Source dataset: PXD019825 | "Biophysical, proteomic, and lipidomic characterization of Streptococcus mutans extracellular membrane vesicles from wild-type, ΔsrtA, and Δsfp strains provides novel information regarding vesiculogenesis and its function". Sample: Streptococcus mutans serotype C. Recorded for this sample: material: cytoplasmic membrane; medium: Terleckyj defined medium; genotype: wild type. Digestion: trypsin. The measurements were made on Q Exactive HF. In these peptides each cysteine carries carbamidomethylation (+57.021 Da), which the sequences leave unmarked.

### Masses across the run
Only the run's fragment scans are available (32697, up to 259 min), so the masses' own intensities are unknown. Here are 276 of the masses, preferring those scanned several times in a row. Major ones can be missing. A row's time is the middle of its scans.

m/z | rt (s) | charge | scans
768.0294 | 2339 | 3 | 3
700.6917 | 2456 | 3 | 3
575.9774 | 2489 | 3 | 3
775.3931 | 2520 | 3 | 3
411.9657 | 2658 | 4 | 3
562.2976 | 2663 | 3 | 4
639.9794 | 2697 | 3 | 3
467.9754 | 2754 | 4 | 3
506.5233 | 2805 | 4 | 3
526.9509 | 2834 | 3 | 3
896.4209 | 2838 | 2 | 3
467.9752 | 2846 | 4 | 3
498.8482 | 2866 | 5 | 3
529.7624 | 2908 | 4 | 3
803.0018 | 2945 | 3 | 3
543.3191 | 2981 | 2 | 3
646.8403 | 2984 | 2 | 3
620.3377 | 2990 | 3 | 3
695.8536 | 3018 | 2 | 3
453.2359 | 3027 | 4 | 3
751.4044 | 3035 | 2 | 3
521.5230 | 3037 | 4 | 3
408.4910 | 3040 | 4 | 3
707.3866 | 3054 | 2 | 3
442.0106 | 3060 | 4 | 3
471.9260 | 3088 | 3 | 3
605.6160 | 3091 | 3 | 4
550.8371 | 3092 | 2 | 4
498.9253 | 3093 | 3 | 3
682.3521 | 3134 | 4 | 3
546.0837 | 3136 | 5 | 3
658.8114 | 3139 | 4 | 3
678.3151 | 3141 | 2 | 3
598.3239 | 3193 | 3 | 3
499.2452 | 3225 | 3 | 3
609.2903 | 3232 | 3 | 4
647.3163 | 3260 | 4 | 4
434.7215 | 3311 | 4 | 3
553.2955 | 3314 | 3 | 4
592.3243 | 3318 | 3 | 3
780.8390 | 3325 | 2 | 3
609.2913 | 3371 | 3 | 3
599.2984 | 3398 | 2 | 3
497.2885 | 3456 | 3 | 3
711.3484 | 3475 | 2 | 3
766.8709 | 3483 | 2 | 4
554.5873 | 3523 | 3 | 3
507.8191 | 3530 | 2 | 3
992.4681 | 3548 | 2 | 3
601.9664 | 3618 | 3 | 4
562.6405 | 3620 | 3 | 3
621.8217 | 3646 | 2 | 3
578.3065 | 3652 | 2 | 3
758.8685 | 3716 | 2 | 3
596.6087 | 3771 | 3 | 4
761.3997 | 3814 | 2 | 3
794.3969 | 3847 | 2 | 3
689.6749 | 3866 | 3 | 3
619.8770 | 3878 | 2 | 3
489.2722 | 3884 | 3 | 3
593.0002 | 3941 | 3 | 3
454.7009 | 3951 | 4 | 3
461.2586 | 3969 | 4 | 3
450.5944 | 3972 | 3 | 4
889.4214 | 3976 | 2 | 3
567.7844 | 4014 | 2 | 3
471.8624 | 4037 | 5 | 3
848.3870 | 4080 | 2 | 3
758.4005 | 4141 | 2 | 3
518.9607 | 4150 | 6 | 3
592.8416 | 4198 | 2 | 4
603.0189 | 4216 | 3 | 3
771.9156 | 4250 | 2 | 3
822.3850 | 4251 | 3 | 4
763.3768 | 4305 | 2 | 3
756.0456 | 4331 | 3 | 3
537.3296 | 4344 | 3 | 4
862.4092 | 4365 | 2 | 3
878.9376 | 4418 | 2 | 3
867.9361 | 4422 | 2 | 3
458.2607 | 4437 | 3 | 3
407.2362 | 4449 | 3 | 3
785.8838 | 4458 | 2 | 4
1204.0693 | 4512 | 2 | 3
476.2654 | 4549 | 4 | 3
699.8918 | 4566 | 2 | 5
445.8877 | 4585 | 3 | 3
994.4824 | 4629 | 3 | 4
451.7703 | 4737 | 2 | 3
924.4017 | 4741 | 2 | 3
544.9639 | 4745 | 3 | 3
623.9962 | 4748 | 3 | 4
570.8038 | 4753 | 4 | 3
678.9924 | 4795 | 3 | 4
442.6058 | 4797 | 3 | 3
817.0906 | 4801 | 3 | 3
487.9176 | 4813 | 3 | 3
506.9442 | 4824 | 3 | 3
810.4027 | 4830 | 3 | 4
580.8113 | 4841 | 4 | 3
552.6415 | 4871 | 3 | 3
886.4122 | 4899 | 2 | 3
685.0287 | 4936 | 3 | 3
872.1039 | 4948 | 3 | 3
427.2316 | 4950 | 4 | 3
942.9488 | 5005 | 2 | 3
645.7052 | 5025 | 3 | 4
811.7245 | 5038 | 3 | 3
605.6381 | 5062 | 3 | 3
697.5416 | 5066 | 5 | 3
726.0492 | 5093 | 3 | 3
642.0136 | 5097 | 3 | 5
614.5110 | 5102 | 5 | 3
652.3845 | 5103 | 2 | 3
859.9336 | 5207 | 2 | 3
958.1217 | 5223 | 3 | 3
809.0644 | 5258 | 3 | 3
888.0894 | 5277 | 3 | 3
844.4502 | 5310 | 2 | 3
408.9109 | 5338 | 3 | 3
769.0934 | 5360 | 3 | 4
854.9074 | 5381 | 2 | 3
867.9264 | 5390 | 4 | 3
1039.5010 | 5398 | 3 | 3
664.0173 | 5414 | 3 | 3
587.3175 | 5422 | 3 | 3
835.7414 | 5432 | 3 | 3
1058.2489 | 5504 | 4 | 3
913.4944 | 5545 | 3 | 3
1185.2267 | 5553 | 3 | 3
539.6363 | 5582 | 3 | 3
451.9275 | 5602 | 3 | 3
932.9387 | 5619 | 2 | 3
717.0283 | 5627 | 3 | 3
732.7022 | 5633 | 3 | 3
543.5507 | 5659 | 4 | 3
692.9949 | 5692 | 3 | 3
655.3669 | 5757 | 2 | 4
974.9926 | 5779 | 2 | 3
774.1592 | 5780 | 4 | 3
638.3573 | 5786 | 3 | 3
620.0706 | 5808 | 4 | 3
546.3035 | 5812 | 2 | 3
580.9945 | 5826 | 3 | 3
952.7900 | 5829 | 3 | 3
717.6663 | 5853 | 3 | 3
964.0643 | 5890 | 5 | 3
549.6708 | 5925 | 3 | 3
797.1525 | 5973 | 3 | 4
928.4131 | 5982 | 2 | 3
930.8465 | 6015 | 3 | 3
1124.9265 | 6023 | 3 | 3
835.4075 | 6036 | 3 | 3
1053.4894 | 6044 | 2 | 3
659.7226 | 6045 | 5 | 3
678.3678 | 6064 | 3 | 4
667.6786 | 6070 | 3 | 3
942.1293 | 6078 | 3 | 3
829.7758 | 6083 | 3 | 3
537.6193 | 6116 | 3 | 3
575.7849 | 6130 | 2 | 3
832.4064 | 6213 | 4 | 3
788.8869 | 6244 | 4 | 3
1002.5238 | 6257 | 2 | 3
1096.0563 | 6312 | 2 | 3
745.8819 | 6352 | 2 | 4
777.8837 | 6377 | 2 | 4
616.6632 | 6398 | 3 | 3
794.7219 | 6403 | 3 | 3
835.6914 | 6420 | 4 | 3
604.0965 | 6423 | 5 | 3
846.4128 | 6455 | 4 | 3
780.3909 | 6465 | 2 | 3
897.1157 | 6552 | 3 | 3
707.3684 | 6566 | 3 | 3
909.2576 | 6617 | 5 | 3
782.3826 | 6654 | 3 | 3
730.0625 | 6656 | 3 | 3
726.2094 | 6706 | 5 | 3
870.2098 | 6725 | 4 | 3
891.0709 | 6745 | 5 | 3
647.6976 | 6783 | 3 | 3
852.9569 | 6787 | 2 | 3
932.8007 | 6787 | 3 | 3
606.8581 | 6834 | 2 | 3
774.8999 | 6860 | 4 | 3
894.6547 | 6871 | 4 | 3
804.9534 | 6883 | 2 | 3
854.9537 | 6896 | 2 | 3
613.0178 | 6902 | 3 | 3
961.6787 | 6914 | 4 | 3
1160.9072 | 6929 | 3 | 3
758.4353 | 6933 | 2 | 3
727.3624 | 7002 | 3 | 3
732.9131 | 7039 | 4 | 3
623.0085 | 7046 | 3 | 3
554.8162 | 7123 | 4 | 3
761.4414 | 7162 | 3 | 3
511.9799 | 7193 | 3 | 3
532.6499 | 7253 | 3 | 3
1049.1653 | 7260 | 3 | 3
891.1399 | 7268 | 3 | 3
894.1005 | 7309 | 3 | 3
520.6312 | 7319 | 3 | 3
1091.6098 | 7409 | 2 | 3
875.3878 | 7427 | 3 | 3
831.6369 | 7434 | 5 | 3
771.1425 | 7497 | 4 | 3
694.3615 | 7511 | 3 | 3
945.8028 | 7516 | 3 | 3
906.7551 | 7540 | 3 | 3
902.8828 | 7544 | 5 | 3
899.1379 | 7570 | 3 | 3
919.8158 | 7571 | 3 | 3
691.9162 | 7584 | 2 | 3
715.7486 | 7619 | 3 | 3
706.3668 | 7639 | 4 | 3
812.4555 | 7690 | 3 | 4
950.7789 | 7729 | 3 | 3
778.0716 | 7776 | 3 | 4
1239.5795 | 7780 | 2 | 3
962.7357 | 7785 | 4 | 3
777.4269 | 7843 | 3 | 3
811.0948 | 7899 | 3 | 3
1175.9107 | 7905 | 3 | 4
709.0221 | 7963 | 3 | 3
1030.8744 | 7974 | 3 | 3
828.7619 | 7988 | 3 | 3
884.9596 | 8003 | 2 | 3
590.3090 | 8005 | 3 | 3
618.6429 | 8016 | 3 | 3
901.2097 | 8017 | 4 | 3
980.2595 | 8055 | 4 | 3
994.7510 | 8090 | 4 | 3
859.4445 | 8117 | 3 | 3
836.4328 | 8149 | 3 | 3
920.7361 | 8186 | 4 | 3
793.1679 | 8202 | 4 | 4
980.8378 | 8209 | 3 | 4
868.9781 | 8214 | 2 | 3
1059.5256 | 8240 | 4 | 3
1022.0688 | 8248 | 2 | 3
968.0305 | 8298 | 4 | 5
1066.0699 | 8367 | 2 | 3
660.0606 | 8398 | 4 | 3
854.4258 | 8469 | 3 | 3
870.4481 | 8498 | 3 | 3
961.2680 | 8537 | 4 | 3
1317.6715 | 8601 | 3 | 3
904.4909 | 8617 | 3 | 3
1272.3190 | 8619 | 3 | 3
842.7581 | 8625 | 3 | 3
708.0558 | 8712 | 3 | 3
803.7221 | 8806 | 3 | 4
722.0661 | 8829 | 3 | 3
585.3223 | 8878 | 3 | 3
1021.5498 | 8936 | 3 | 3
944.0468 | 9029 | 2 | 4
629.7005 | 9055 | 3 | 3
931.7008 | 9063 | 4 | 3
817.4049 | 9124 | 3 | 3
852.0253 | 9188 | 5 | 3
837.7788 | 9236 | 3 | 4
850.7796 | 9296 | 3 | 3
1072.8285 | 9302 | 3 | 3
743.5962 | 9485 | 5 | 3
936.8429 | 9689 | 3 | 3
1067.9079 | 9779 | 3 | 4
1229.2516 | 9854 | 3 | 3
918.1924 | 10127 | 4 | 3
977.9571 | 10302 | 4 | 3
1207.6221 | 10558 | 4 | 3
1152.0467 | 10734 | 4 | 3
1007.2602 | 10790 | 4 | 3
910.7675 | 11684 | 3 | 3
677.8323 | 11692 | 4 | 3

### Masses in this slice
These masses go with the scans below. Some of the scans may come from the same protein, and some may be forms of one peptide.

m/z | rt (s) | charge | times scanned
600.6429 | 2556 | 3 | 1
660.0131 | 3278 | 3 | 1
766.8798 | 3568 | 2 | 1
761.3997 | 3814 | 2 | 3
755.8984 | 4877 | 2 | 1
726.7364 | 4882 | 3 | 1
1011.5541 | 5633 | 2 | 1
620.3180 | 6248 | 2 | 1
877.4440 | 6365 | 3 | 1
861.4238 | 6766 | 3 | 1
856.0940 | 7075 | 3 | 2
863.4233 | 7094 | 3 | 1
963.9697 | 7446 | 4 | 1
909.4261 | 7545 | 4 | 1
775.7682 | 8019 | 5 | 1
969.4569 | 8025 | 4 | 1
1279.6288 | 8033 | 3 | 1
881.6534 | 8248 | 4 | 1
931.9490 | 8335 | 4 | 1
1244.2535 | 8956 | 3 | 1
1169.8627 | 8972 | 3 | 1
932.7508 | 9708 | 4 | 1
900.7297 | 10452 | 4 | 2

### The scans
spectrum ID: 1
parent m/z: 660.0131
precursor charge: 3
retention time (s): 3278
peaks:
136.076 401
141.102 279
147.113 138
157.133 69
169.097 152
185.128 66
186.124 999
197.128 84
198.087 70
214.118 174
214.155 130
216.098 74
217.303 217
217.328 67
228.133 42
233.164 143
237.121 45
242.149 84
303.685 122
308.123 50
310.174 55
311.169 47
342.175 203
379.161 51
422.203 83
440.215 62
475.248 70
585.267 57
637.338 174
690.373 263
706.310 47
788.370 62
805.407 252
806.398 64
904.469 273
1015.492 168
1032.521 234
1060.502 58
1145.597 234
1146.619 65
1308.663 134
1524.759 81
Candidate peptides:
1) NVQINTYLQVDSKDNVK - very high, 99%
Protein: Cell division protein FtsX (ftsX, Q8DTL1)
Matched peaks: 136.076 (imm Y); 147.113 (y1); 186.124 (a2); 198.087 (int. NT-18); 214.118 (b2); 214.155 (int. QI-28); 216.098 (int. NT); 228.133 (int. VQ); 242.149 (int. QI); 342.175 (b3); 379.161 (int. NTY); 475.248 (y4); 690.373 (y6); 788.370 (y7-17); 805.407 (y7); 904.469 (y8); 1015.492 (y9-17); 1032.521 (y9); 1145.597 (y10); 1308.663 (y11)

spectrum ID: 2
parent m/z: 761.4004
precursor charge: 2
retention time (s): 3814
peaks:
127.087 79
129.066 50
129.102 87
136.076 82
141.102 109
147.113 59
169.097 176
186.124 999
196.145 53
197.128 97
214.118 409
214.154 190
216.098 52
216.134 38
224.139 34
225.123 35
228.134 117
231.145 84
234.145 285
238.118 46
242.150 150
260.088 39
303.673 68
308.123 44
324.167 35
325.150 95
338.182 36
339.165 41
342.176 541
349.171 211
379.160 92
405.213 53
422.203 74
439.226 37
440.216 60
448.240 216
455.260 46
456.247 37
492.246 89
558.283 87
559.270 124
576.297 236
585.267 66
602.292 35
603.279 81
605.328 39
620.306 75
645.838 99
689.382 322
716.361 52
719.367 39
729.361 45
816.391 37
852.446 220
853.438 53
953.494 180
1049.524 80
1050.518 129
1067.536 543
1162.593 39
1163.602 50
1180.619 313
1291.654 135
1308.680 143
Relative to scan 1, the neutral mass is about 456.23 Da lighter. Recurring here: scan 1's b2, b3 and y1. Shifted by that mass: that scan's y6 to 234.145 (y2 here), y7 to 349.171 (y3 here), y8 to 448.240 (y4 here), y9 to 576.297 (y5 here), y10 to 689.382 (y6 here).
Candidate peptides:
1) NVQINTYLQVDSK - very high, 99%
Protein: Cell division protein FtsX (ftsX, Q8DTL1)
Matched peaks: 129.102 (y1-18); 136.076 (imm Y); 147.113 (y1); 186.124 (a2); 214.118 (b2); 214.154 (int. QI-28); 216.098 (int. NT); 216.134 (y2-18); 228.134 (int. VQ); 234.145 (y2); 242.150 (int. QI); 324.167 (b3-18); 325.150 (b3-17); 342.176 (b3); 349.171 (y3); 379.160 (int. NTY); 405.213 (int. YLQ); 448.240 (y4); 455.260 (b4); 456.247 (int. LQVD); 492.246 (int. INTY); 558.283 (y5-18); 559.270 (y5-17); 576.297 (y5); 645.838 (y11-18^2); 689.382 (y6); 816.391 (b7-17); 852.446 (y7); 953.494 (y8); 1049.524 (y9-18); 1050.518 (y9-17); 1067.536 (y9); 1163.602 (y10-17); 1180.619 (y10); 1291.654 (y11-17); 1308.680 (y11)

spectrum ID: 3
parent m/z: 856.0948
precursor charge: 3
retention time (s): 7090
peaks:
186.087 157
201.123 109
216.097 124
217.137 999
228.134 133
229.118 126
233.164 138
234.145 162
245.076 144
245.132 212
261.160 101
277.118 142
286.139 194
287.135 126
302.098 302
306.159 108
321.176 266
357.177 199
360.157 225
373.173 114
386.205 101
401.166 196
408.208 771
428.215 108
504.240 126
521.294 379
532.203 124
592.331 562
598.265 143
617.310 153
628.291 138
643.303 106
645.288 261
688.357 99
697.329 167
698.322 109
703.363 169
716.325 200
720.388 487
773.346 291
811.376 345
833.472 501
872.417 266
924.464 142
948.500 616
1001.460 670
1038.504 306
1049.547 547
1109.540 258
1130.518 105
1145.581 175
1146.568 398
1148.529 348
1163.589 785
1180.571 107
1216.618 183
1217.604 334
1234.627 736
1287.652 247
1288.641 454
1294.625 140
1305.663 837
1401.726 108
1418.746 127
Candidate peptides:
1) MIDEGVAGVEFIAANTDIQALSSSK - very high, 99%
Protein: Cell division protein FtsZ (ftsZ, Q8DVD9)
Matched peaks: 186.087 (int. AN); 201.123 (int. LS); 216.097 (int. NT); 217.137 (a2); 228.134 (int. GVA); 229.118 (int. ID); 233.164 (int. FI-28); 234.145 (y2); 245.076 (int. DE); 245.132 (b2); 261.160 (int. FI); 277.118 (int. EF); 286.139 (int. EGV); 287.135 (int. ANT); 302.098 (int. DEG); 321.176 (y3); 357.177 (int. DIQ); 360.157 (b3); 401.166 (int. DEGV); 408.208 (y4); 428.215 (int. DIQA); 521.294 (y5); 592.331 (y6); 645.288 (b6); 698.322 (b7-18); 703.363 (y7-17); 716.325 (b7); 720.388 (y7); 773.346 (b8); 833.472 (y8); 872.417 (b9); 948.500 (y9); 1001.460 (b10); 1049.547 (y10); 1130.518 (b11-18); 1145.581 (y11-18); 1146.568 (y11-17); 1148.529 (b11); 1163.589 (y11); 1216.618 (y12-18); 1217.604 (y12-17); 1234.627 (y12); 1287.652 (y13-18); 1288.641 (y13-17); 1305.663 (y13); 1401.726 (y14-17); 1418.746 (y14)

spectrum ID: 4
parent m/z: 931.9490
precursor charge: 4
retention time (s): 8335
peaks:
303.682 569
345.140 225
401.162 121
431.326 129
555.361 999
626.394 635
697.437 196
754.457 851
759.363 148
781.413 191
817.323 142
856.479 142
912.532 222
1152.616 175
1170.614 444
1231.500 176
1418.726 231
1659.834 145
Candidate peptides:
1) AAEESEEALTEALTGADMVFITAGM[Oxidation]GGGSGTGAAPVIAR - low, 40%
2) AAEESEEALTEALTGADM[Oxidation]VFITAGMGGGSGTGAAPVIAR - very low, 20%
3) other - low, 40%
These differ only in where the modification sits.
Protein: Cell division protein FtsZ (ftsZ, Q8DVD9), if the peptide is right
Matched peaks for the first candidate: 345.140 (int. TGAD); 401.162 (b4); 555.361 (y5); 626.394 (y6); 697.437 (y7); 754.457 (y8); 817.323 (b8); 912.532 (y10); 1152.616 (y14-18); 1170.614 (y14); 1659.834 (y19)

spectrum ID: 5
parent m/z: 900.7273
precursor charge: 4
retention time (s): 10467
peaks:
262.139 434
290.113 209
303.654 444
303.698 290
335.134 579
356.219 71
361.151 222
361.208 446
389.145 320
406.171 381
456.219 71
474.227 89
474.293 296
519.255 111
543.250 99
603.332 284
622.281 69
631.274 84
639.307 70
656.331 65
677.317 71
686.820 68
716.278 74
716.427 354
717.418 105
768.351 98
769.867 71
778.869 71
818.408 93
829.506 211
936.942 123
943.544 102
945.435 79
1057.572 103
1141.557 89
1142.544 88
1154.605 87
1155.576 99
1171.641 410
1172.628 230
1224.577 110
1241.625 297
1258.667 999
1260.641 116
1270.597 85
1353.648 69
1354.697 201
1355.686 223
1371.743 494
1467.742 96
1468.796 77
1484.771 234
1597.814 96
Candidate peptides:
1) GNYAIEGINELRDEVDTLLIISNNNLLEIVDK - very high, 99%
Protein: Cell division protein FtsZ (ftsZ, Q8DVD9)
Matched peaks: 262.139 (y2); 335.134 (b3); 356.219 (int. LLE); 361.208 (y3); 389.145 (b4-17); 406.171 (b4); 456.219 (int. NNNL); 474.293 (y4); 519.255 (b5); 603.332 (y5); 631.274 (b6-17); 716.427 (y6); 778.869 (b14-18^2); 818.408 (b8); 829.506 (y7); 936.942 (b17-17^2); 943.544 (y8); 945.435 (b17^2); 1057.572 (y9); 1154.605 (y10-17); 1171.641 (y10); 1241.625 (y11-17); 1258.667 (y11); 1354.697 (y12-17); 1371.743 (y12)

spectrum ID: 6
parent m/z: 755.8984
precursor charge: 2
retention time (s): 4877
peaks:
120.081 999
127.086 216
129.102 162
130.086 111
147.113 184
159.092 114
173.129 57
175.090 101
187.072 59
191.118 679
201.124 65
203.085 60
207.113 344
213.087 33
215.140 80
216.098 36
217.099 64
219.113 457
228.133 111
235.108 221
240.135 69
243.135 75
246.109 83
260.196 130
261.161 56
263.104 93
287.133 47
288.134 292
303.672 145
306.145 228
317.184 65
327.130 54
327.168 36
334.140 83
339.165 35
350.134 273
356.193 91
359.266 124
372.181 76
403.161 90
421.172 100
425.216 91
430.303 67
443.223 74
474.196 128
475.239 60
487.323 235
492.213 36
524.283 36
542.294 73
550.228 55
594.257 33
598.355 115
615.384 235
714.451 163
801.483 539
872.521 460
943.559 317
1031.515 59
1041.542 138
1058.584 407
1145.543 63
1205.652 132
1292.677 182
Candidate peptides:
1) AFSFDAASVQGAVIK - very high, 99%
Protein: Cell division protein FtsZ (ftsZ, Q8DVD9)
Matched peaks: 120.081 (imm F); 129.102 (y1-18); 130.086 (y1-17); 147.113 (y1); 187.072 (int. DA); 191.118 (a2); 207.113 (int. FS-28); 217.099 (int. FS-18); 219.113 (b2); 228.133 (int. VQ); 235.108 (int. FS); 260.196 (y2); 263.104 (int. FD); 288.134 (b3-18); 306.145 (b3); 334.140 (int. FDA); 350.134 (int. SFD); 356.193 (int. VQGA); 359.266 (y3); 421.172 (int. SFDA); 430.303 (y4); 487.323 (y5); 550.228 (b5-18); 598.355 (y6-17); 615.384 (y6); 714.451 (y7); 801.483 (y8); 872.521 (y9); 943.559 (y10); 1058.584 (y11); 1205.652 (y12); 1292.677 (y13)

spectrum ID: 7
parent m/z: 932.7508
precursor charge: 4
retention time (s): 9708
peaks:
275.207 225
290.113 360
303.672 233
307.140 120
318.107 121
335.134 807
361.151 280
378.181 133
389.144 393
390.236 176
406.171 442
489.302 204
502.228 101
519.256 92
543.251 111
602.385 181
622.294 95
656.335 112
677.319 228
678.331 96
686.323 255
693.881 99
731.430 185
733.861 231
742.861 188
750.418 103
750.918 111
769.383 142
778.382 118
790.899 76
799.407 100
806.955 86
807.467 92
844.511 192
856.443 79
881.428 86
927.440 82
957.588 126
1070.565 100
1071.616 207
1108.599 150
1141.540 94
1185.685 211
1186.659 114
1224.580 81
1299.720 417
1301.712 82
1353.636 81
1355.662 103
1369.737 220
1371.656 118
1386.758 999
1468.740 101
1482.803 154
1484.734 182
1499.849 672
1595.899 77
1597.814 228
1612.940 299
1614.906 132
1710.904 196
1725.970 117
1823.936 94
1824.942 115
Relative to scan 5, the neutral mass is about 128.09 Da heavier. Shared peaks include that scan's b3, b4 and b5. Shifted by that mass: that scan's y2 to 390.236 (y3 here), y3 to 489.302 (y4 here), y4 to 602.385 (y5 here), y5 to 731.430 (y6 here), y6 to 844.511 (y7 here).
Candidate peptides:
1) GNYAIEGINELRDEVDTLLIISNNNLLEIVDKK - high, 90%
Protein: Cell division protein FtsZ (ftsZ, Q8DVD9)
Matched peaks: 275.207 (y2); 307.140 (a3); 318.107 (b3-17); 335.134 (b3); 389.144 (b4-17); 390.236 (y3); 406.171 (b4); 489.302 (y4); 502.228 (b5-17); 519.256 (b5); 602.385 (y5); 693.881 (y12^2); 731.430 (y6); 750.418 (y13^2); 750.918 (y13^2+i); 806.955 (y14^2); 844.511 (y7); 957.588 (y8); 1070.565 (y28^3); 1185.685 (y10); 1299.720 (y11); 1369.737 (y12-17); 1386.758 (y12); 1482.803 (y13-17); 1499.849 (y13); 1595.899 (y14-17); 1612.940 (y14)

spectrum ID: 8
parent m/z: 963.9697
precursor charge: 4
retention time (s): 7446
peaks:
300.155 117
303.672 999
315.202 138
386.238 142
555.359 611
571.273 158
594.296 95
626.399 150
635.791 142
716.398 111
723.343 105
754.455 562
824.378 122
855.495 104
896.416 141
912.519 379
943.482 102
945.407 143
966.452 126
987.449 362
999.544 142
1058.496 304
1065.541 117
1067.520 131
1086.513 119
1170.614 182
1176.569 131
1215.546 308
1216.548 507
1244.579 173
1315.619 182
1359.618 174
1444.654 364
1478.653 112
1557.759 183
Candidate peptides:
1) KAAEESEEALTEALTGADMVFITAGM[Oxidation]GGGSGTGAAPVIAR - low, 50%
2) KAAEESEEALTEALTGADM[Oxidation]VFITAGMGGGSGTGAAPVIAR - low, 40%
These differ only in where the modification sits.
Protein: Cell division protein FtsZ (ftsZ, Q8DVD9)
Matched peaks for the first candidate: 555.359 (y5); 571.273 (b11-18^2); 626.399 (y6); 635.791 (b12-18^2); 723.343 (y17^2); 754.455 (y8); 855.495 (y9); 896.416 (y37^4); 912.519 (y10); 945.407 (b9); 999.544 (y11); 1058.496 (b10); 1067.520 (y23-18^2); 1170.614 (y14); 1359.618 (b13)

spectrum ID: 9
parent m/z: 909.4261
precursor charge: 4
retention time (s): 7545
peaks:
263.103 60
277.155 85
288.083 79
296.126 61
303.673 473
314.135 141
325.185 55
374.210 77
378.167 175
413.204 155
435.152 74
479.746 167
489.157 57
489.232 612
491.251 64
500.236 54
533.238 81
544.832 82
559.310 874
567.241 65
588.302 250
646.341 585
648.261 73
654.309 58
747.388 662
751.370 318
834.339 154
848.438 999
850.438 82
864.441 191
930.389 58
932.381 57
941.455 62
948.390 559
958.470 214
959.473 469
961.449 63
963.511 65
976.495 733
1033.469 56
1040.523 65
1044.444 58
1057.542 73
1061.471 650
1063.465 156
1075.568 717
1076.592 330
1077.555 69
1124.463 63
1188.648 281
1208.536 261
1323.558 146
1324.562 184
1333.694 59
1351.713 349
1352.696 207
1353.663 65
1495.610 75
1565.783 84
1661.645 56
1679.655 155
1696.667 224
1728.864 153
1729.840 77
Candidate peptides:
1) KTMGDDWNLFDGDSNPLYDVYIVQTTSPSEVK - very high, 99%
Protein: Cell division protein FtsX (ftsX, Q8DTL1)
Matched peaks: 263.103 (int. FD); 277.155 (int. LY); 288.083 (int. GDD); 296.126 (int. PSE-18); 314.135 (int. PSE); 325.185 (int. NPL); 374.210 (int. PLY); 378.167 (int. YDV); 413.204 (int. PSEV); 435.152 (int. FDGD); 479.746 (y9-18^2); 489.232 (int. PLYD); 491.251 (int. LYDV); 533.238 (b5); 559.310 (y5); 588.302 (int. PLYDV); 646.341 (y6); 648.261 (b6); 747.388 (y7); 751.370 (int. PLYDVY); 834.339 (b7); 848.438 (y8); 930.389 (b8-18); 948.390 (b8); 958.470 (y9-18); 959.473 (y9-17); 976.495 (y9); 1033.469 (a9); 1044.444 (b9-17); 1057.542 (y10-18); 1061.471 (b9); 1075.568 (y10); 1188.648 (y11); 1208.536 (b10); 1323.558 (b11); 1324.562 (b11+i); 1333.694 (y12-18); 1351.713 (y12); 1495.610 (b13); 1565.783 (y14); 1679.655 (b15-17); 1696.667 (b15); 1728.864 (y15)

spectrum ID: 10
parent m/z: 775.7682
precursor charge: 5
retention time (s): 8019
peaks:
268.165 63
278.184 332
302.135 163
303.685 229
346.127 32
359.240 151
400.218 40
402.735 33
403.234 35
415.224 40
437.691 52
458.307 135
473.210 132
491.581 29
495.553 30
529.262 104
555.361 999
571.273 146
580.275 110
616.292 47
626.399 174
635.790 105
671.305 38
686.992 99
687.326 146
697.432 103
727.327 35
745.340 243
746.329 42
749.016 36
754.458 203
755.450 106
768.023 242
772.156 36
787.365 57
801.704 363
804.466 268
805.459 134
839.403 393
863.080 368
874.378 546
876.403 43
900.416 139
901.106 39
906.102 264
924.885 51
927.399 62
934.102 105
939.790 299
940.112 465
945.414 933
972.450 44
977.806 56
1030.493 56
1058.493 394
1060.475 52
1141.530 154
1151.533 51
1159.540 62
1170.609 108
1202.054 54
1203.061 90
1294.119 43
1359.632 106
Candidate peptides:
1) KAAEESEEALTEALTGADMVFITAGMGGGSGTGAAPVIAR and a calcium ion in place of two protons (+37.947 Da), position not fixed by the fragments - low, 40%
2) other - low, 60%
Protein: Cell division protein FtsZ (ftsZ, Q8DVD9), if the peptide is right
Matched peaks: 268.165 (int. APV); 278.184 (y5^2); 302.135 (int. TEA); 346.127 (int. EES); 359.240 (y3); 400.218 (b4); 437.691 (b8^2); 458.307 (y4); 473.210 (b9^2); 529.262 (b5); 555.361 (y5); 571.273 (b11-18^2); 580.275 (b11^2); 616.292 (b6); 626.399 (y6); 635.790 (b12-18^2); 671.305 (b13-18^2); 697.432 (y7); 727.327 (b7-18); 745.340 (b7); 754.458 (y8); 772.156 (p-18^5); 874.378 (b8); 927.399 (b9-18); 945.414 (b9); 1058.493 (b10); 1141.530 (b11-18); 1151.533 (y25^2); 1159.540 (b11); 1170.609 (y14); 1202.054 (y26^2); 1294.119 (y28^2); 1359.632 (b13)

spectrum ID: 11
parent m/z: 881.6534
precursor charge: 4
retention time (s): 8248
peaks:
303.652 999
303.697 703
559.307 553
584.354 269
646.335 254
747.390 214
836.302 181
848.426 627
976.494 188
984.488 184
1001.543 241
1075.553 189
Candidate peptides:
1) TM[Oxidation]GDDWNLFDGDSNPLYDVYIVQTTSPSEVK selected as M+1 - low, 55%
2) other - low, 45%
Protein: Cell division protein FtsX (ftsX, Q8DTL1), if the peptide is right
Matched peaks: 559.307 (y5); 646.335 (y6); 747.390 (y7); 836.302 (b7); 848.426 (y8); 976.494 (y9); 1075.553 (y10)

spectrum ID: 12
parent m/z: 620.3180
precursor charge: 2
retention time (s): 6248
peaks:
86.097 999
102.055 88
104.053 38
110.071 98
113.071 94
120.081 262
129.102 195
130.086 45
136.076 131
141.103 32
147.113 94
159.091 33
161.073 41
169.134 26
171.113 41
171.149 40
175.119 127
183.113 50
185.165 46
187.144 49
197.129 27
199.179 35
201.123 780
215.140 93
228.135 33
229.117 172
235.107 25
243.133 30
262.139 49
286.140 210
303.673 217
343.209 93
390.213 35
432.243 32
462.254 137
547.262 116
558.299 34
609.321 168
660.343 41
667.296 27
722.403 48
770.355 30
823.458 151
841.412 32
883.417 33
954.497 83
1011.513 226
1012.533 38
Candidate peptides:
1) DLGMTIFSLDK - very high, 99%
Protein: Cupin type-2 domain-containing protein (SMU_1300c, Q8DTN3)
Matched peaks: 86.097 (imm L/I); 104.053 (imm M); 120.081 (imm F); 129.102 (y1-18); 130.086 (y1-17); 147.113 (y1); 171.113 (int. LG); 187.144 (int. TI-28); 197.129 (int. TI-18); 201.123 (a2); 215.140 (int. TI); 229.117 (b2); 235.107 (int. FS); 262.139 (y2); 286.140 (b3); 462.254 (y4); 609.321 (y5); 722.403 (y6); 823.458 (y7); 954.497 (y8); 1011.513 (y9)

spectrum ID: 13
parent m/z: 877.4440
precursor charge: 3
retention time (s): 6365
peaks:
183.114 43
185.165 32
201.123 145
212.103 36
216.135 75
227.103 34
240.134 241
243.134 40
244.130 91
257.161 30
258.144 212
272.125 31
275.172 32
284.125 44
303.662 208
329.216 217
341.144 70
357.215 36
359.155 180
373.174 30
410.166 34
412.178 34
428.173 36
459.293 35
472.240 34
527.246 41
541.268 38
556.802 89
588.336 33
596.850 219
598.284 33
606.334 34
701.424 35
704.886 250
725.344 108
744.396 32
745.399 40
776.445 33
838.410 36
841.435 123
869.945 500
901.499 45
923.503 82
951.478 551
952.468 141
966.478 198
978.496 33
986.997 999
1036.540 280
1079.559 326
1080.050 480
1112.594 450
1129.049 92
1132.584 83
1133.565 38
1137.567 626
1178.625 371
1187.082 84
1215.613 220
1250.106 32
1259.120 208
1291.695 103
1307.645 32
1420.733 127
Candidate peptides:
1) ISGVDSVAYGGTDTDRIFGLANFVR - very high, 99%
Protein: Cell division protein FtsX (ftsX, Q8DTL1)
Matched peaks: 183.114 (b2-18); 201.123 (b2); 240.134 (b3-18); 244.130 (int. SGV); 257.161 (y2-17); 258.144 (b3); 272.125 (int. GVD); 329.216 (a4); 357.215 (b4); 359.155 (int. SGVD); 373.174 (int. DSVA); 472.240 (b5); 541.268 (b6-18); 588.336 (y10-17^2); 596.850 (y10^2); 606.334 (y5); 704.886 (y12^2); 776.445 (y7); 841.435 (y15^2); 869.945 (y16^2); 923.503 (y8); 951.478 (y17^2); 978.496 (y18-17^2); 986.997 (y18^2); 1036.540 (y19^2); 1080.050 (y20^2); 1129.049 (y21-17^2); 1137.567 (y21^2); 1187.082 (y22^2); 1215.613 (y23^2); 1250.106 (y24-18^2); 1259.120 (y24^2)

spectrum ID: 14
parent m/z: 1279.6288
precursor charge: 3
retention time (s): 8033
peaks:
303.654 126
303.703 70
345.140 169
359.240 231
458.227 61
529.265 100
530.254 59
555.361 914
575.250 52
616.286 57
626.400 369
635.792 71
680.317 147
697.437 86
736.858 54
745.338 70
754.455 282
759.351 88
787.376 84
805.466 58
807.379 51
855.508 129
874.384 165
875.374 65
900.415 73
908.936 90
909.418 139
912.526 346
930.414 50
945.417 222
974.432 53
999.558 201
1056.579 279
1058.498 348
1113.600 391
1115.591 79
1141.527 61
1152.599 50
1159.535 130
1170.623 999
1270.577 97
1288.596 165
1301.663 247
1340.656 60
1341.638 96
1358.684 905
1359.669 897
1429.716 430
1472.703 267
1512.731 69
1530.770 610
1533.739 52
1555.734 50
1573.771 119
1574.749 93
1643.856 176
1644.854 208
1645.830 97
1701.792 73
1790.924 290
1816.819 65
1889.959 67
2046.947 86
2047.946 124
Candidate peptides:
1) KAAEESEEALTEALTGADMVFITAGMGGGSGTGAAPVIAR - very high, 99%
Protein: Cell division protein FtsZ (ftsZ, Q8DVD9)
Matched peaks: 345.140 (int. TGAD); 359.240 (y3); 529.265 (b5); 555.361 (y5); 616.286 (b6); 626.400 (y6); 635.792 (b12-18^2); 680.317 (b13^2); 697.437 (y7); 736.858 (b14^2); 745.338 (b7); 754.455 (y8); 787.376 (b15^2); 807.379 (b16-17^2); 855.508 (y9); 874.384 (b8); 900.415 (b18-17^2); 908.936 (b18^2); 912.526 (y10); 945.417 (b9); 974.432 (b19^2); 999.558 (y11); 1056.579 (y12); 1058.498 (b10); 1113.600 (y13); 1141.527 (b11-18); 1152.599 (y14-18); 1159.535 (b11); 1170.623 (y14); 1270.577 (b12-18); 1288.596 (b12); 1301.663 (y15); 1340.656 (y16-18); 1358.684 (y16); 1429.716 (y17); 1472.703 (b14); 1530.770 (y18); 1555.734 (b15-18); 1573.771 (b15); 1643.856 (y19); 1644.854 (y19+i); 1790.924 (y20); 2046.947 (b20); 2047.946 (b20+i)

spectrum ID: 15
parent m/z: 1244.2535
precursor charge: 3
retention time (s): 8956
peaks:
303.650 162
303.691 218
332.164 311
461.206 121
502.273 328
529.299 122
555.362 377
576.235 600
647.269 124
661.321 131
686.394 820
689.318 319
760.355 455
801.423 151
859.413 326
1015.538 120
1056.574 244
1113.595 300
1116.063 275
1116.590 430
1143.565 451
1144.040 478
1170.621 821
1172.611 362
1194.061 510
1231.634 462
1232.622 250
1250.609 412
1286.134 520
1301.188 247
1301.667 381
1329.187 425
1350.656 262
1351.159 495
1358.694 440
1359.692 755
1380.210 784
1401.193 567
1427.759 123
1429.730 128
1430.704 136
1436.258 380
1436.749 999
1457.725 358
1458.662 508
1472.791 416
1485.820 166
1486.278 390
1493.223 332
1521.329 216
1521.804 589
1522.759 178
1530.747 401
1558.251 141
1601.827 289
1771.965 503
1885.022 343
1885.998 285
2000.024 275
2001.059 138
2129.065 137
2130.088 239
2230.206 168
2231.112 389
Candidate peptides:
1) AAEESEEALTEALTGADMVFITAGMGGGSGTGAAPVIAR with a sodium ion in place of a proton (+21.982 Da) (unlocalised) - low, 40%
2) other - low, 60%
Protein: Cell division protein FtsZ (ftsZ, Q8DVD9), if the peptide is right
Matched peaks: 555.362 (y5); 1056.574 (y12); 1113.595 (y13); 1143.565 (y25^2); 1170.621 (y14); 1194.061 (y26^2); 1250.609 (y27^2); 1286.134 (y28^2); 1301.667 (y15); 1350.656 (y29^2); 1351.159 (y29^2+i); 1358.694 (y16); 1401.193 (y30^2); 1429.730 (y17); 1457.725 (y31^2); 1493.223 (y32^2); 1530.747 (y18)

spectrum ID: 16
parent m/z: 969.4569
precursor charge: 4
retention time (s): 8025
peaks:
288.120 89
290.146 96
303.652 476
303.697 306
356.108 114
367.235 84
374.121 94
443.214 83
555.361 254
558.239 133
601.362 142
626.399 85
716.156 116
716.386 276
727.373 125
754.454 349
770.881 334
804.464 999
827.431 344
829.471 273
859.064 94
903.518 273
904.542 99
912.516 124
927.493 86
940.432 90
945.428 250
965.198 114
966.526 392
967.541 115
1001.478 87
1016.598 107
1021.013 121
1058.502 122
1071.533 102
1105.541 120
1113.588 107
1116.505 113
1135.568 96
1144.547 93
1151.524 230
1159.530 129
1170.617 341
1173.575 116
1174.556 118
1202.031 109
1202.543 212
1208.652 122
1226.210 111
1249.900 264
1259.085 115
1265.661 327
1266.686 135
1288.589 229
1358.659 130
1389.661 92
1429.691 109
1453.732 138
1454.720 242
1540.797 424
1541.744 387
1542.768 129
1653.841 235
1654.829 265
Candidate peptides:
1) KAAEESEEALTEALTGADMVFITAGMGGGSGTGAAPVIAR, carrying a calcium ion in place of two protons (+37.947 Da) at an undetermined site - low, 40%
2) other - low, 60%
Protein: Cell division protein FtsZ (ftsZ, Q8DVD9), if the peptide is right
Matched peaks: 443.214 (int. EEAL); 555.361 (y5); 626.399 (y6); 754.454 (y8); 912.516 (y10); 945.428 (b9); 965.198 (p-17^4); 1058.502 (b10); 1113.588 (y13); 1116.505 (b21^2); 1151.524 (y25^2); 1159.530 (b11); 1170.617 (y14); 1259.085 (b24^2); 1288.589 (b12); 1358.659 (y16); 1454.720 (b14-18)

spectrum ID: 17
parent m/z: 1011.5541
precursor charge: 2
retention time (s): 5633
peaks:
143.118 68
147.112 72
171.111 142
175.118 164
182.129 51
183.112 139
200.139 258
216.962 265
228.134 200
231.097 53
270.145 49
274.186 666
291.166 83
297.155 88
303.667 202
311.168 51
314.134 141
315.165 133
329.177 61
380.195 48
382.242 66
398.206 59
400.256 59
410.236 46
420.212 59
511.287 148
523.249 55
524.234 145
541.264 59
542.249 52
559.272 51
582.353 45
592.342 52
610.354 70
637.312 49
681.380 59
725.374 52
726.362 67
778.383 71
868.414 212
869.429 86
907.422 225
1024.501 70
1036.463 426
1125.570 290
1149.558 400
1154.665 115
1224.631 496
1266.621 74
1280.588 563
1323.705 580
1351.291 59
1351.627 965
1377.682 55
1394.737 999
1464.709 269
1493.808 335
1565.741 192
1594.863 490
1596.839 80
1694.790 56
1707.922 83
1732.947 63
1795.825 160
Candidate peptides:
1) GLGSLTVAVVTRPFGFEGSK - very high, 99%
Protein: Cell division protein FtsZ (ftsZ, Q8DVD9)
Matched peaks: 143.118 (a2); 147.112 (y1); 171.111 (b2); 200.139 (a3); 228.134 (b3); 291.166 (y3); 297.155 (b4-18); 315.165 (b4); 410.236 (b5-18); 420.212 (y4); 511.287 (b6-18); 610.354 (b7-18); 681.380 (b8-18); 868.414 (y8); 1024.501 (y9); 1125.570 (y10); 1224.631 (y11); 1323.705 (y12); 1394.737 (y13); 1493.808 (y14); 1594.863 (y15); 1707.922 (y16)
Probably co-isolated: QVTETIAMIEEQNFDVR/2 at m/z 1011.99, with 175.118 (y1); 274.186 (y2); 559.272 (b5); 778.383 (y6); 907.422 (y7); 1036.463 (y8); 1280.588 (y10); 1351.627 (y11); 1464.709 (y12); 1694.790 (y14)

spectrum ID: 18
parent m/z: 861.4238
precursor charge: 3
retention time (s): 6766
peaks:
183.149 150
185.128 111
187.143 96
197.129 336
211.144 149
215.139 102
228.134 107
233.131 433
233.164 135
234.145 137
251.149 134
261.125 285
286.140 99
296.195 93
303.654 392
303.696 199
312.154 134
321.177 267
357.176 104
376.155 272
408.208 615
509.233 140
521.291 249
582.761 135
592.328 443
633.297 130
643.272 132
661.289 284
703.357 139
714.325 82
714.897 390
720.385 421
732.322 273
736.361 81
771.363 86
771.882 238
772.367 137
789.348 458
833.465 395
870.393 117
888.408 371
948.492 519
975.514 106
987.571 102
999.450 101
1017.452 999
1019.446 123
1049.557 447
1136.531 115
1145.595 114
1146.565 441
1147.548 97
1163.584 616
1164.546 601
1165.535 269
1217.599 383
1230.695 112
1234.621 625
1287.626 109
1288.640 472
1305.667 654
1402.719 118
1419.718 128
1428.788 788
Relative to scan 3, the neutral mass is about 15.99 Da heavier. Shared peaks include that scan's y6, y7, y8, y9, y10, y11, y12 and y13. Moved by the same mass: that scan's b2 to 261.125, b6 to 661.289, b7 to 732.322, b8 to 789.348, b9 to 888.408.
Candidate peptides:
1) M[Oxidation]IDEGVAGVEFIAANTDIQALSSSK - very high, 99%
Protein: Cell division protein FtsZ (ftsZ, Q8DVD9)
Matched peaks: 185.128 (int. IA); 197.129 (b2-64); 228.134 (int. GVA); 233.131 (a2); 234.145 (y2); 261.125 (b2); 286.140 (int. EGV); 312.154 (b3-64); 321.177 (y3); 357.176 (int. DIQ); 376.155 (b3); 408.208 (y4); 521.291 (y5); 592.328 (y6); 643.272 (b6-18); 661.289 (b6); 703.357 (y7-17); 720.385 (y7); 732.322 (b7); 789.348 (b8); 833.465 (y8); 870.393 (b9-18); 888.408 (b9); 948.492 (y9); 999.450 (b10-18); 1017.452 (b10); 1049.557 (y10); 1145.595 (y11-18); 1146.565 (y11-17); 1163.584 (y11); 1217.599 (y12-17); 1234.621 (y12); 1288.640 (y13-17); 1305.667 (y13)

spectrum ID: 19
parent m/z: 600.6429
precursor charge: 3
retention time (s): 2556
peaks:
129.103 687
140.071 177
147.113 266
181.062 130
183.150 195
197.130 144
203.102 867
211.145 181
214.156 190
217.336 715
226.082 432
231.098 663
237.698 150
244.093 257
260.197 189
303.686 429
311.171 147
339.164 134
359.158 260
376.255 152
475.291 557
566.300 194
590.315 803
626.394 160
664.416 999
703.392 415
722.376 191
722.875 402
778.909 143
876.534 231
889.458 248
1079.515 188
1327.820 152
Candidate peptides:
1) ENIARPTEGEIDSQLK - very high, 99%
Protein: Cell division protein FtsZ (ftsZ, Q8DVD9)
Matched peaks: 129.103 (y1-18); 147.113 (y1); 226.082 (b2-18); 244.093 (b2); 260.197 (y2); 339.164 (b3-18); 475.291 (y4); 566.300 (b5-18); 590.315 (y5); 703.392 (y6); 722.376 (y13^2); 778.909 (y14^2); 889.458 (y8); 1079.515 (b10-18)

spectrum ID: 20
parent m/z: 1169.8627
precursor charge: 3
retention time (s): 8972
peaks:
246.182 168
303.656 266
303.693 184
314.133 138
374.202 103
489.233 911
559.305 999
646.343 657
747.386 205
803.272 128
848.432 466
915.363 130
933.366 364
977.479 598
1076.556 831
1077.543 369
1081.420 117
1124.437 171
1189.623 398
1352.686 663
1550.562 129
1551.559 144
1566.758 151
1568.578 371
Compared with scan 9, this peptide measures about 127.11 Da lighter. Recurring here: scan 9's y5, y6, y7 and y8.
Candidate peptides:
1) TMGDDWNLFDGDSNPLYDVYIVQ[Deamidated]TTSPSEVK - high, 90%
Protein: Cell division protein FtsX (ftsX, Q8DTL1)
Matched peaks: 246.182 (y2); 314.133 (int. PSE); 374.202 (y7^2); 489.233 (y9^2); 559.305 (y5); 646.343 (y6); 747.386 (y7); 803.272 (b7-17); 848.432 (y8); 915.363 (b8-18); 933.366 (b8); 977.479 (y9); 1076.556 (y10); 1189.623 (y11); 1352.686 (y12); 1550.562 (b14-18); 1551.559 (b14-17); 1568.578 (b14)

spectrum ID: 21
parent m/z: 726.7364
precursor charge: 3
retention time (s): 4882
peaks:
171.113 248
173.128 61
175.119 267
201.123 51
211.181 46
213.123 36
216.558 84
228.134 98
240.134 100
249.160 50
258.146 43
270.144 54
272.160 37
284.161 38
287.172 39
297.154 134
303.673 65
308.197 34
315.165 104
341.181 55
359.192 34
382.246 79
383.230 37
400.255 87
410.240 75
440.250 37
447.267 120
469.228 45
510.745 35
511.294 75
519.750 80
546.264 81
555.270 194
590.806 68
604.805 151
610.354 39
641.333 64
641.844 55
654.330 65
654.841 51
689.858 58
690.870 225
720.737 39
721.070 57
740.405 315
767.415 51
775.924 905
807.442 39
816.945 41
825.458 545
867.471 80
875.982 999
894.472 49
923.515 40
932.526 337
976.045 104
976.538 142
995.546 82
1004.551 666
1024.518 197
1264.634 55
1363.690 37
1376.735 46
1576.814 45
Compared with scan 17, the neutral mass is about 156.09 Da heavier. The peaks in common include that scan's b2, b3 and b4. Shifted by that mass: that scan's y3 to 447.267 (y4 here), y8 to 1024.518 (y9 here).
Candidate peptides:
1) GLGSLTVAVVTRPFGFEGSKR - very high, 99%
Protein: Cell division protein FtsZ (ftsZ, Q8DVD9)
Matched peaks: 171.113 (b2); 173.128 (int. SL-28); 175.119 (y1); 201.123 (int. SL); 228.134 (b3); 240.134 (int. LGS-18); 258.146 (int. LGS); 272.160 (int. TVA); 287.172 (a4); 297.154 (b4-18); 315.165 (b4); 359.192 (int. GSLT); 410.240 (b5-18); 447.267 (y4); 610.354 (b7-18); 641.333 (y11^2); 690.870 (y12^2); 720.737 (p-18^3); 721.070 (p-18^3+i); 740.405 (y13^2); 767.415 (y14-17^2); 775.924 (y14^2); 816.945 (y15-17^2); 825.458 (y15^2); 867.471 (y16-17^2); 875.982 (y16^2); 923.515 (y17-18^2); 932.526 (y17^2); 976.045 (y18^2); 976.538 (y18^2+i); 995.546 (y19-18^2); 1004.551 (y19^2); 1024.518 (y9); 1264.634 (y11-17)

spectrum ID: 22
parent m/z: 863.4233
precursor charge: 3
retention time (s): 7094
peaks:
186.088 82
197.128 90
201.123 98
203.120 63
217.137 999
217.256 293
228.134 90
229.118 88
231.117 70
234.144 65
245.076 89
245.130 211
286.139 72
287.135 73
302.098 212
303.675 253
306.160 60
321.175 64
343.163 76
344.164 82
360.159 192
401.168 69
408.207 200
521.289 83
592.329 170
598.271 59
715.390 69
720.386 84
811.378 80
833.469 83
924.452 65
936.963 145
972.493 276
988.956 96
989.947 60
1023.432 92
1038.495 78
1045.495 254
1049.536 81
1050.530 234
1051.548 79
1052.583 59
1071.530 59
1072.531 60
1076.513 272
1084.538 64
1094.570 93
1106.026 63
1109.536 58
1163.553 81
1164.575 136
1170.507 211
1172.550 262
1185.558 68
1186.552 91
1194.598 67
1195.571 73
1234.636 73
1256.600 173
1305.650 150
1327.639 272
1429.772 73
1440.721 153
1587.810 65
Compared with scan 3, the neutral mass is about 21.99 Da heavier. The peaks in common include scan 3's b3, y2, y3, y4, y5, y6, y7 and y8. Shifted by that mass: scan 3's y10 to 1071.530, y11 to 1185.558, y12 to 1256.600, y13 to 1327.639, y14 to 1440.721.
Candidate peptides:
1) MIDEGVAGVEFIAANTDIQALSSSK with a sodium ion in place of a proton (+21.982 Da); the site is not settled - high, 90%
Protein: Cell division protein FtsZ (ftsZ, Q8DVD9)
Matched peaks: 186.088 (int. AN); 201.123 (int. LS); 217.137 (a2); 228.134 (int. GVA); 229.118 (int. ID); 234.144 (y2); 245.076 (int. DE); 245.130 (b2); 286.139 (int. EGV); 287.135 (int. ANT); 302.098 (int. DEG); 321.175 (y3); 360.159 (b3); 401.168 (int. DEGV); 408.207 (y4); 521.289 (y5); 592.329 (y6); 720.386 (y7); 833.469 (y8); 936.963 (y18^2); 972.493 (y19^2); 1050.530 (y21^2); 1071.530 (y10); 1072.531 (y10+i); 1163.553 (y23-18^2); 1172.550 (y23^2); 1185.558 (y11); 1186.552 (y11+i); 1256.600 (y12); 1327.639 (y13); 1440.721 (y14); 1587.810 (y15)

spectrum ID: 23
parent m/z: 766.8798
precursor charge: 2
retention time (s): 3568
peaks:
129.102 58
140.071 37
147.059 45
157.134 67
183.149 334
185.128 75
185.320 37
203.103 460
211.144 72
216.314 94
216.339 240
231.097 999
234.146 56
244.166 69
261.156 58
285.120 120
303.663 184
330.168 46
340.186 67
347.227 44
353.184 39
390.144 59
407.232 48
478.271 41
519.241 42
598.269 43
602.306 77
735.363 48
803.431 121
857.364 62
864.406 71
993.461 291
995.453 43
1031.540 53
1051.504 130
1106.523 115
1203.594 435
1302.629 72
Candidate peptides:
1) TEVPIEEEQMLSK - very high, 99%
Protein: Cupin type-2 domain-containing protein (SMU_1300c, Q8DTN3)
Matched peaks: 129.102 (y1-18); 183.149 (int. PI-28); 203.103 (a2); 211.144 (int. PI); 231.097 (b2); 234.146 (y2); 330.168 (b3); 340.186 (int. PIE); 347.227 (y3); 478.271 (y4); 598.269 (int. PIEEE); 602.306 (y10^2); 735.363 (y6); 864.406 (y7); 993.461 (y8); 1106.523 (y9); 1203.594 (y10)

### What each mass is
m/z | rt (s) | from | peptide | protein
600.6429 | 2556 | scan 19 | ENIARPTEGEIDSQLK | ftsZ
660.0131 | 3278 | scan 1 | NVQINTYLQVDSKDNVK | ftsX
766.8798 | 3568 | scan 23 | TEVPIEEEQMLSK | Cupin type-2 domain-containing protein (Q8DTN3)
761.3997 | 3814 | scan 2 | NVQINTYLQVDSK | ftsX
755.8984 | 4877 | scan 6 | AFSFDAASVQGAVIK | ftsZ
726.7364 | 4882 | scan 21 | GLGSLTVAVVTRPFGFEGSKR | ftsZ
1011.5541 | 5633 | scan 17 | GLGSLTVAVVTRPFGFEGSK | ftsZ
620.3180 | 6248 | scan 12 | DLGMTIFSLDK | Cupin type-2 domain-containing protein (Q8DTN3)
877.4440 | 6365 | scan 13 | ISGVDSVAYGGTDTDRIFGLANFVR | ftsX
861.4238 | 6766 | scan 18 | M[Oxidation]IDEGVAGVEFIAANTDIQALSSSK | ftsZ
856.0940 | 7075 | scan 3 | MIDEGVAGVEFIAANTDIQALSSSK | ftsZ
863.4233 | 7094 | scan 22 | MIDEGVAGVEFIAANTDIQALSSSK with a sodium ion in place of a proton (+21.982 Da) (unlocalised) | ftsZ
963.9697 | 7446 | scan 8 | KAAEESEEALTEALTGADMVFITAGM[Oxidation]GGGSGTGAAPVIAR (site uncertain) | ftsZ
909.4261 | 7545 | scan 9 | KTMGDDWNLFDGDSNPLYDVYIVQTTSPSEVK | ftsX
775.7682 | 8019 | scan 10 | KAAEESEEALTEALTGADMVFITAGMGGGSGTGAAPVIAR + a calcium ion in place of two protons (+37.947 Da) (site open) (only a guess) | ftsZ, if the peptide is right
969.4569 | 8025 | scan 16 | KAAEESEEALTEALTGADMVFITAGMGGGSGTGAAPVIAR with a calcium ion in place of two protons (+37.947 Da) (unlocalised) (only a guess) | ftsZ, if the peptide is right
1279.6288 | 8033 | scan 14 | KAAEESEEALTEALTGADMVFITAGMGGGSGTGAAPVIAR | ftsZ
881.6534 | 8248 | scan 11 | TM[Oxidation]GDDWNLFDGDSNPLYDVYIVQTTSPSEVK selected as M+1 (uncertain) | ftsX, if the peptide is right
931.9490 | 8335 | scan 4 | AAEESEEALTEALTGADMVFITAGM[Oxidation]GGGSGTGAAPVIAR (only a guess) | ftsZ, if the peptide is right
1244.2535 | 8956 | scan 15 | AAEESEEALTEALTGADMVFITAGMGGGSGTGAAPVIAR and a sodium ion in place of a proton (+21.982 Da), position not fixed by the fragments (only a guess) | ftsZ, if the peptide is right
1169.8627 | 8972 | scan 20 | TMGDDWNLFDGDSNPLYDVYIVQ[Deamidated]TTSPSEVK | ftsX
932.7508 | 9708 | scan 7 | GNYAIEGINELRDEVDTLLIISNNNLLEIVDKK | ftsZ
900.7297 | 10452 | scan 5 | GNYAIEGINELRDEVDTLLIISNNNLLEIVDK | ftsZ

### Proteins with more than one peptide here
- Scans 1, 2, 9, 13 and 20: 5 peptides of Cell division protein FtsX (ftsX, Q8DTL1). These scans cover residues 57-73, 120-151 and 160-184 of its 311 residues. Scan 11 may belong here too.
- Scans 3, 5, 6, 7, 8, 14, 17, 18, 19, 21 and 22: 8 peptides of Cell division protein FtsZ (ftsZ, Q8DVD9). These scans cover residues 2-16, 31-55, 81-120, 124-177 and 396-411 of its 434 residues. Scans 4, 10, 15 and 16 may belong here too.
- Scans 12 and 23: 2 peptides of Cupin type-2 domain-containing protein (SMU_1300c, Q8DTN3). These scans cover residues 17-29 and 36-46 of its 115 residues.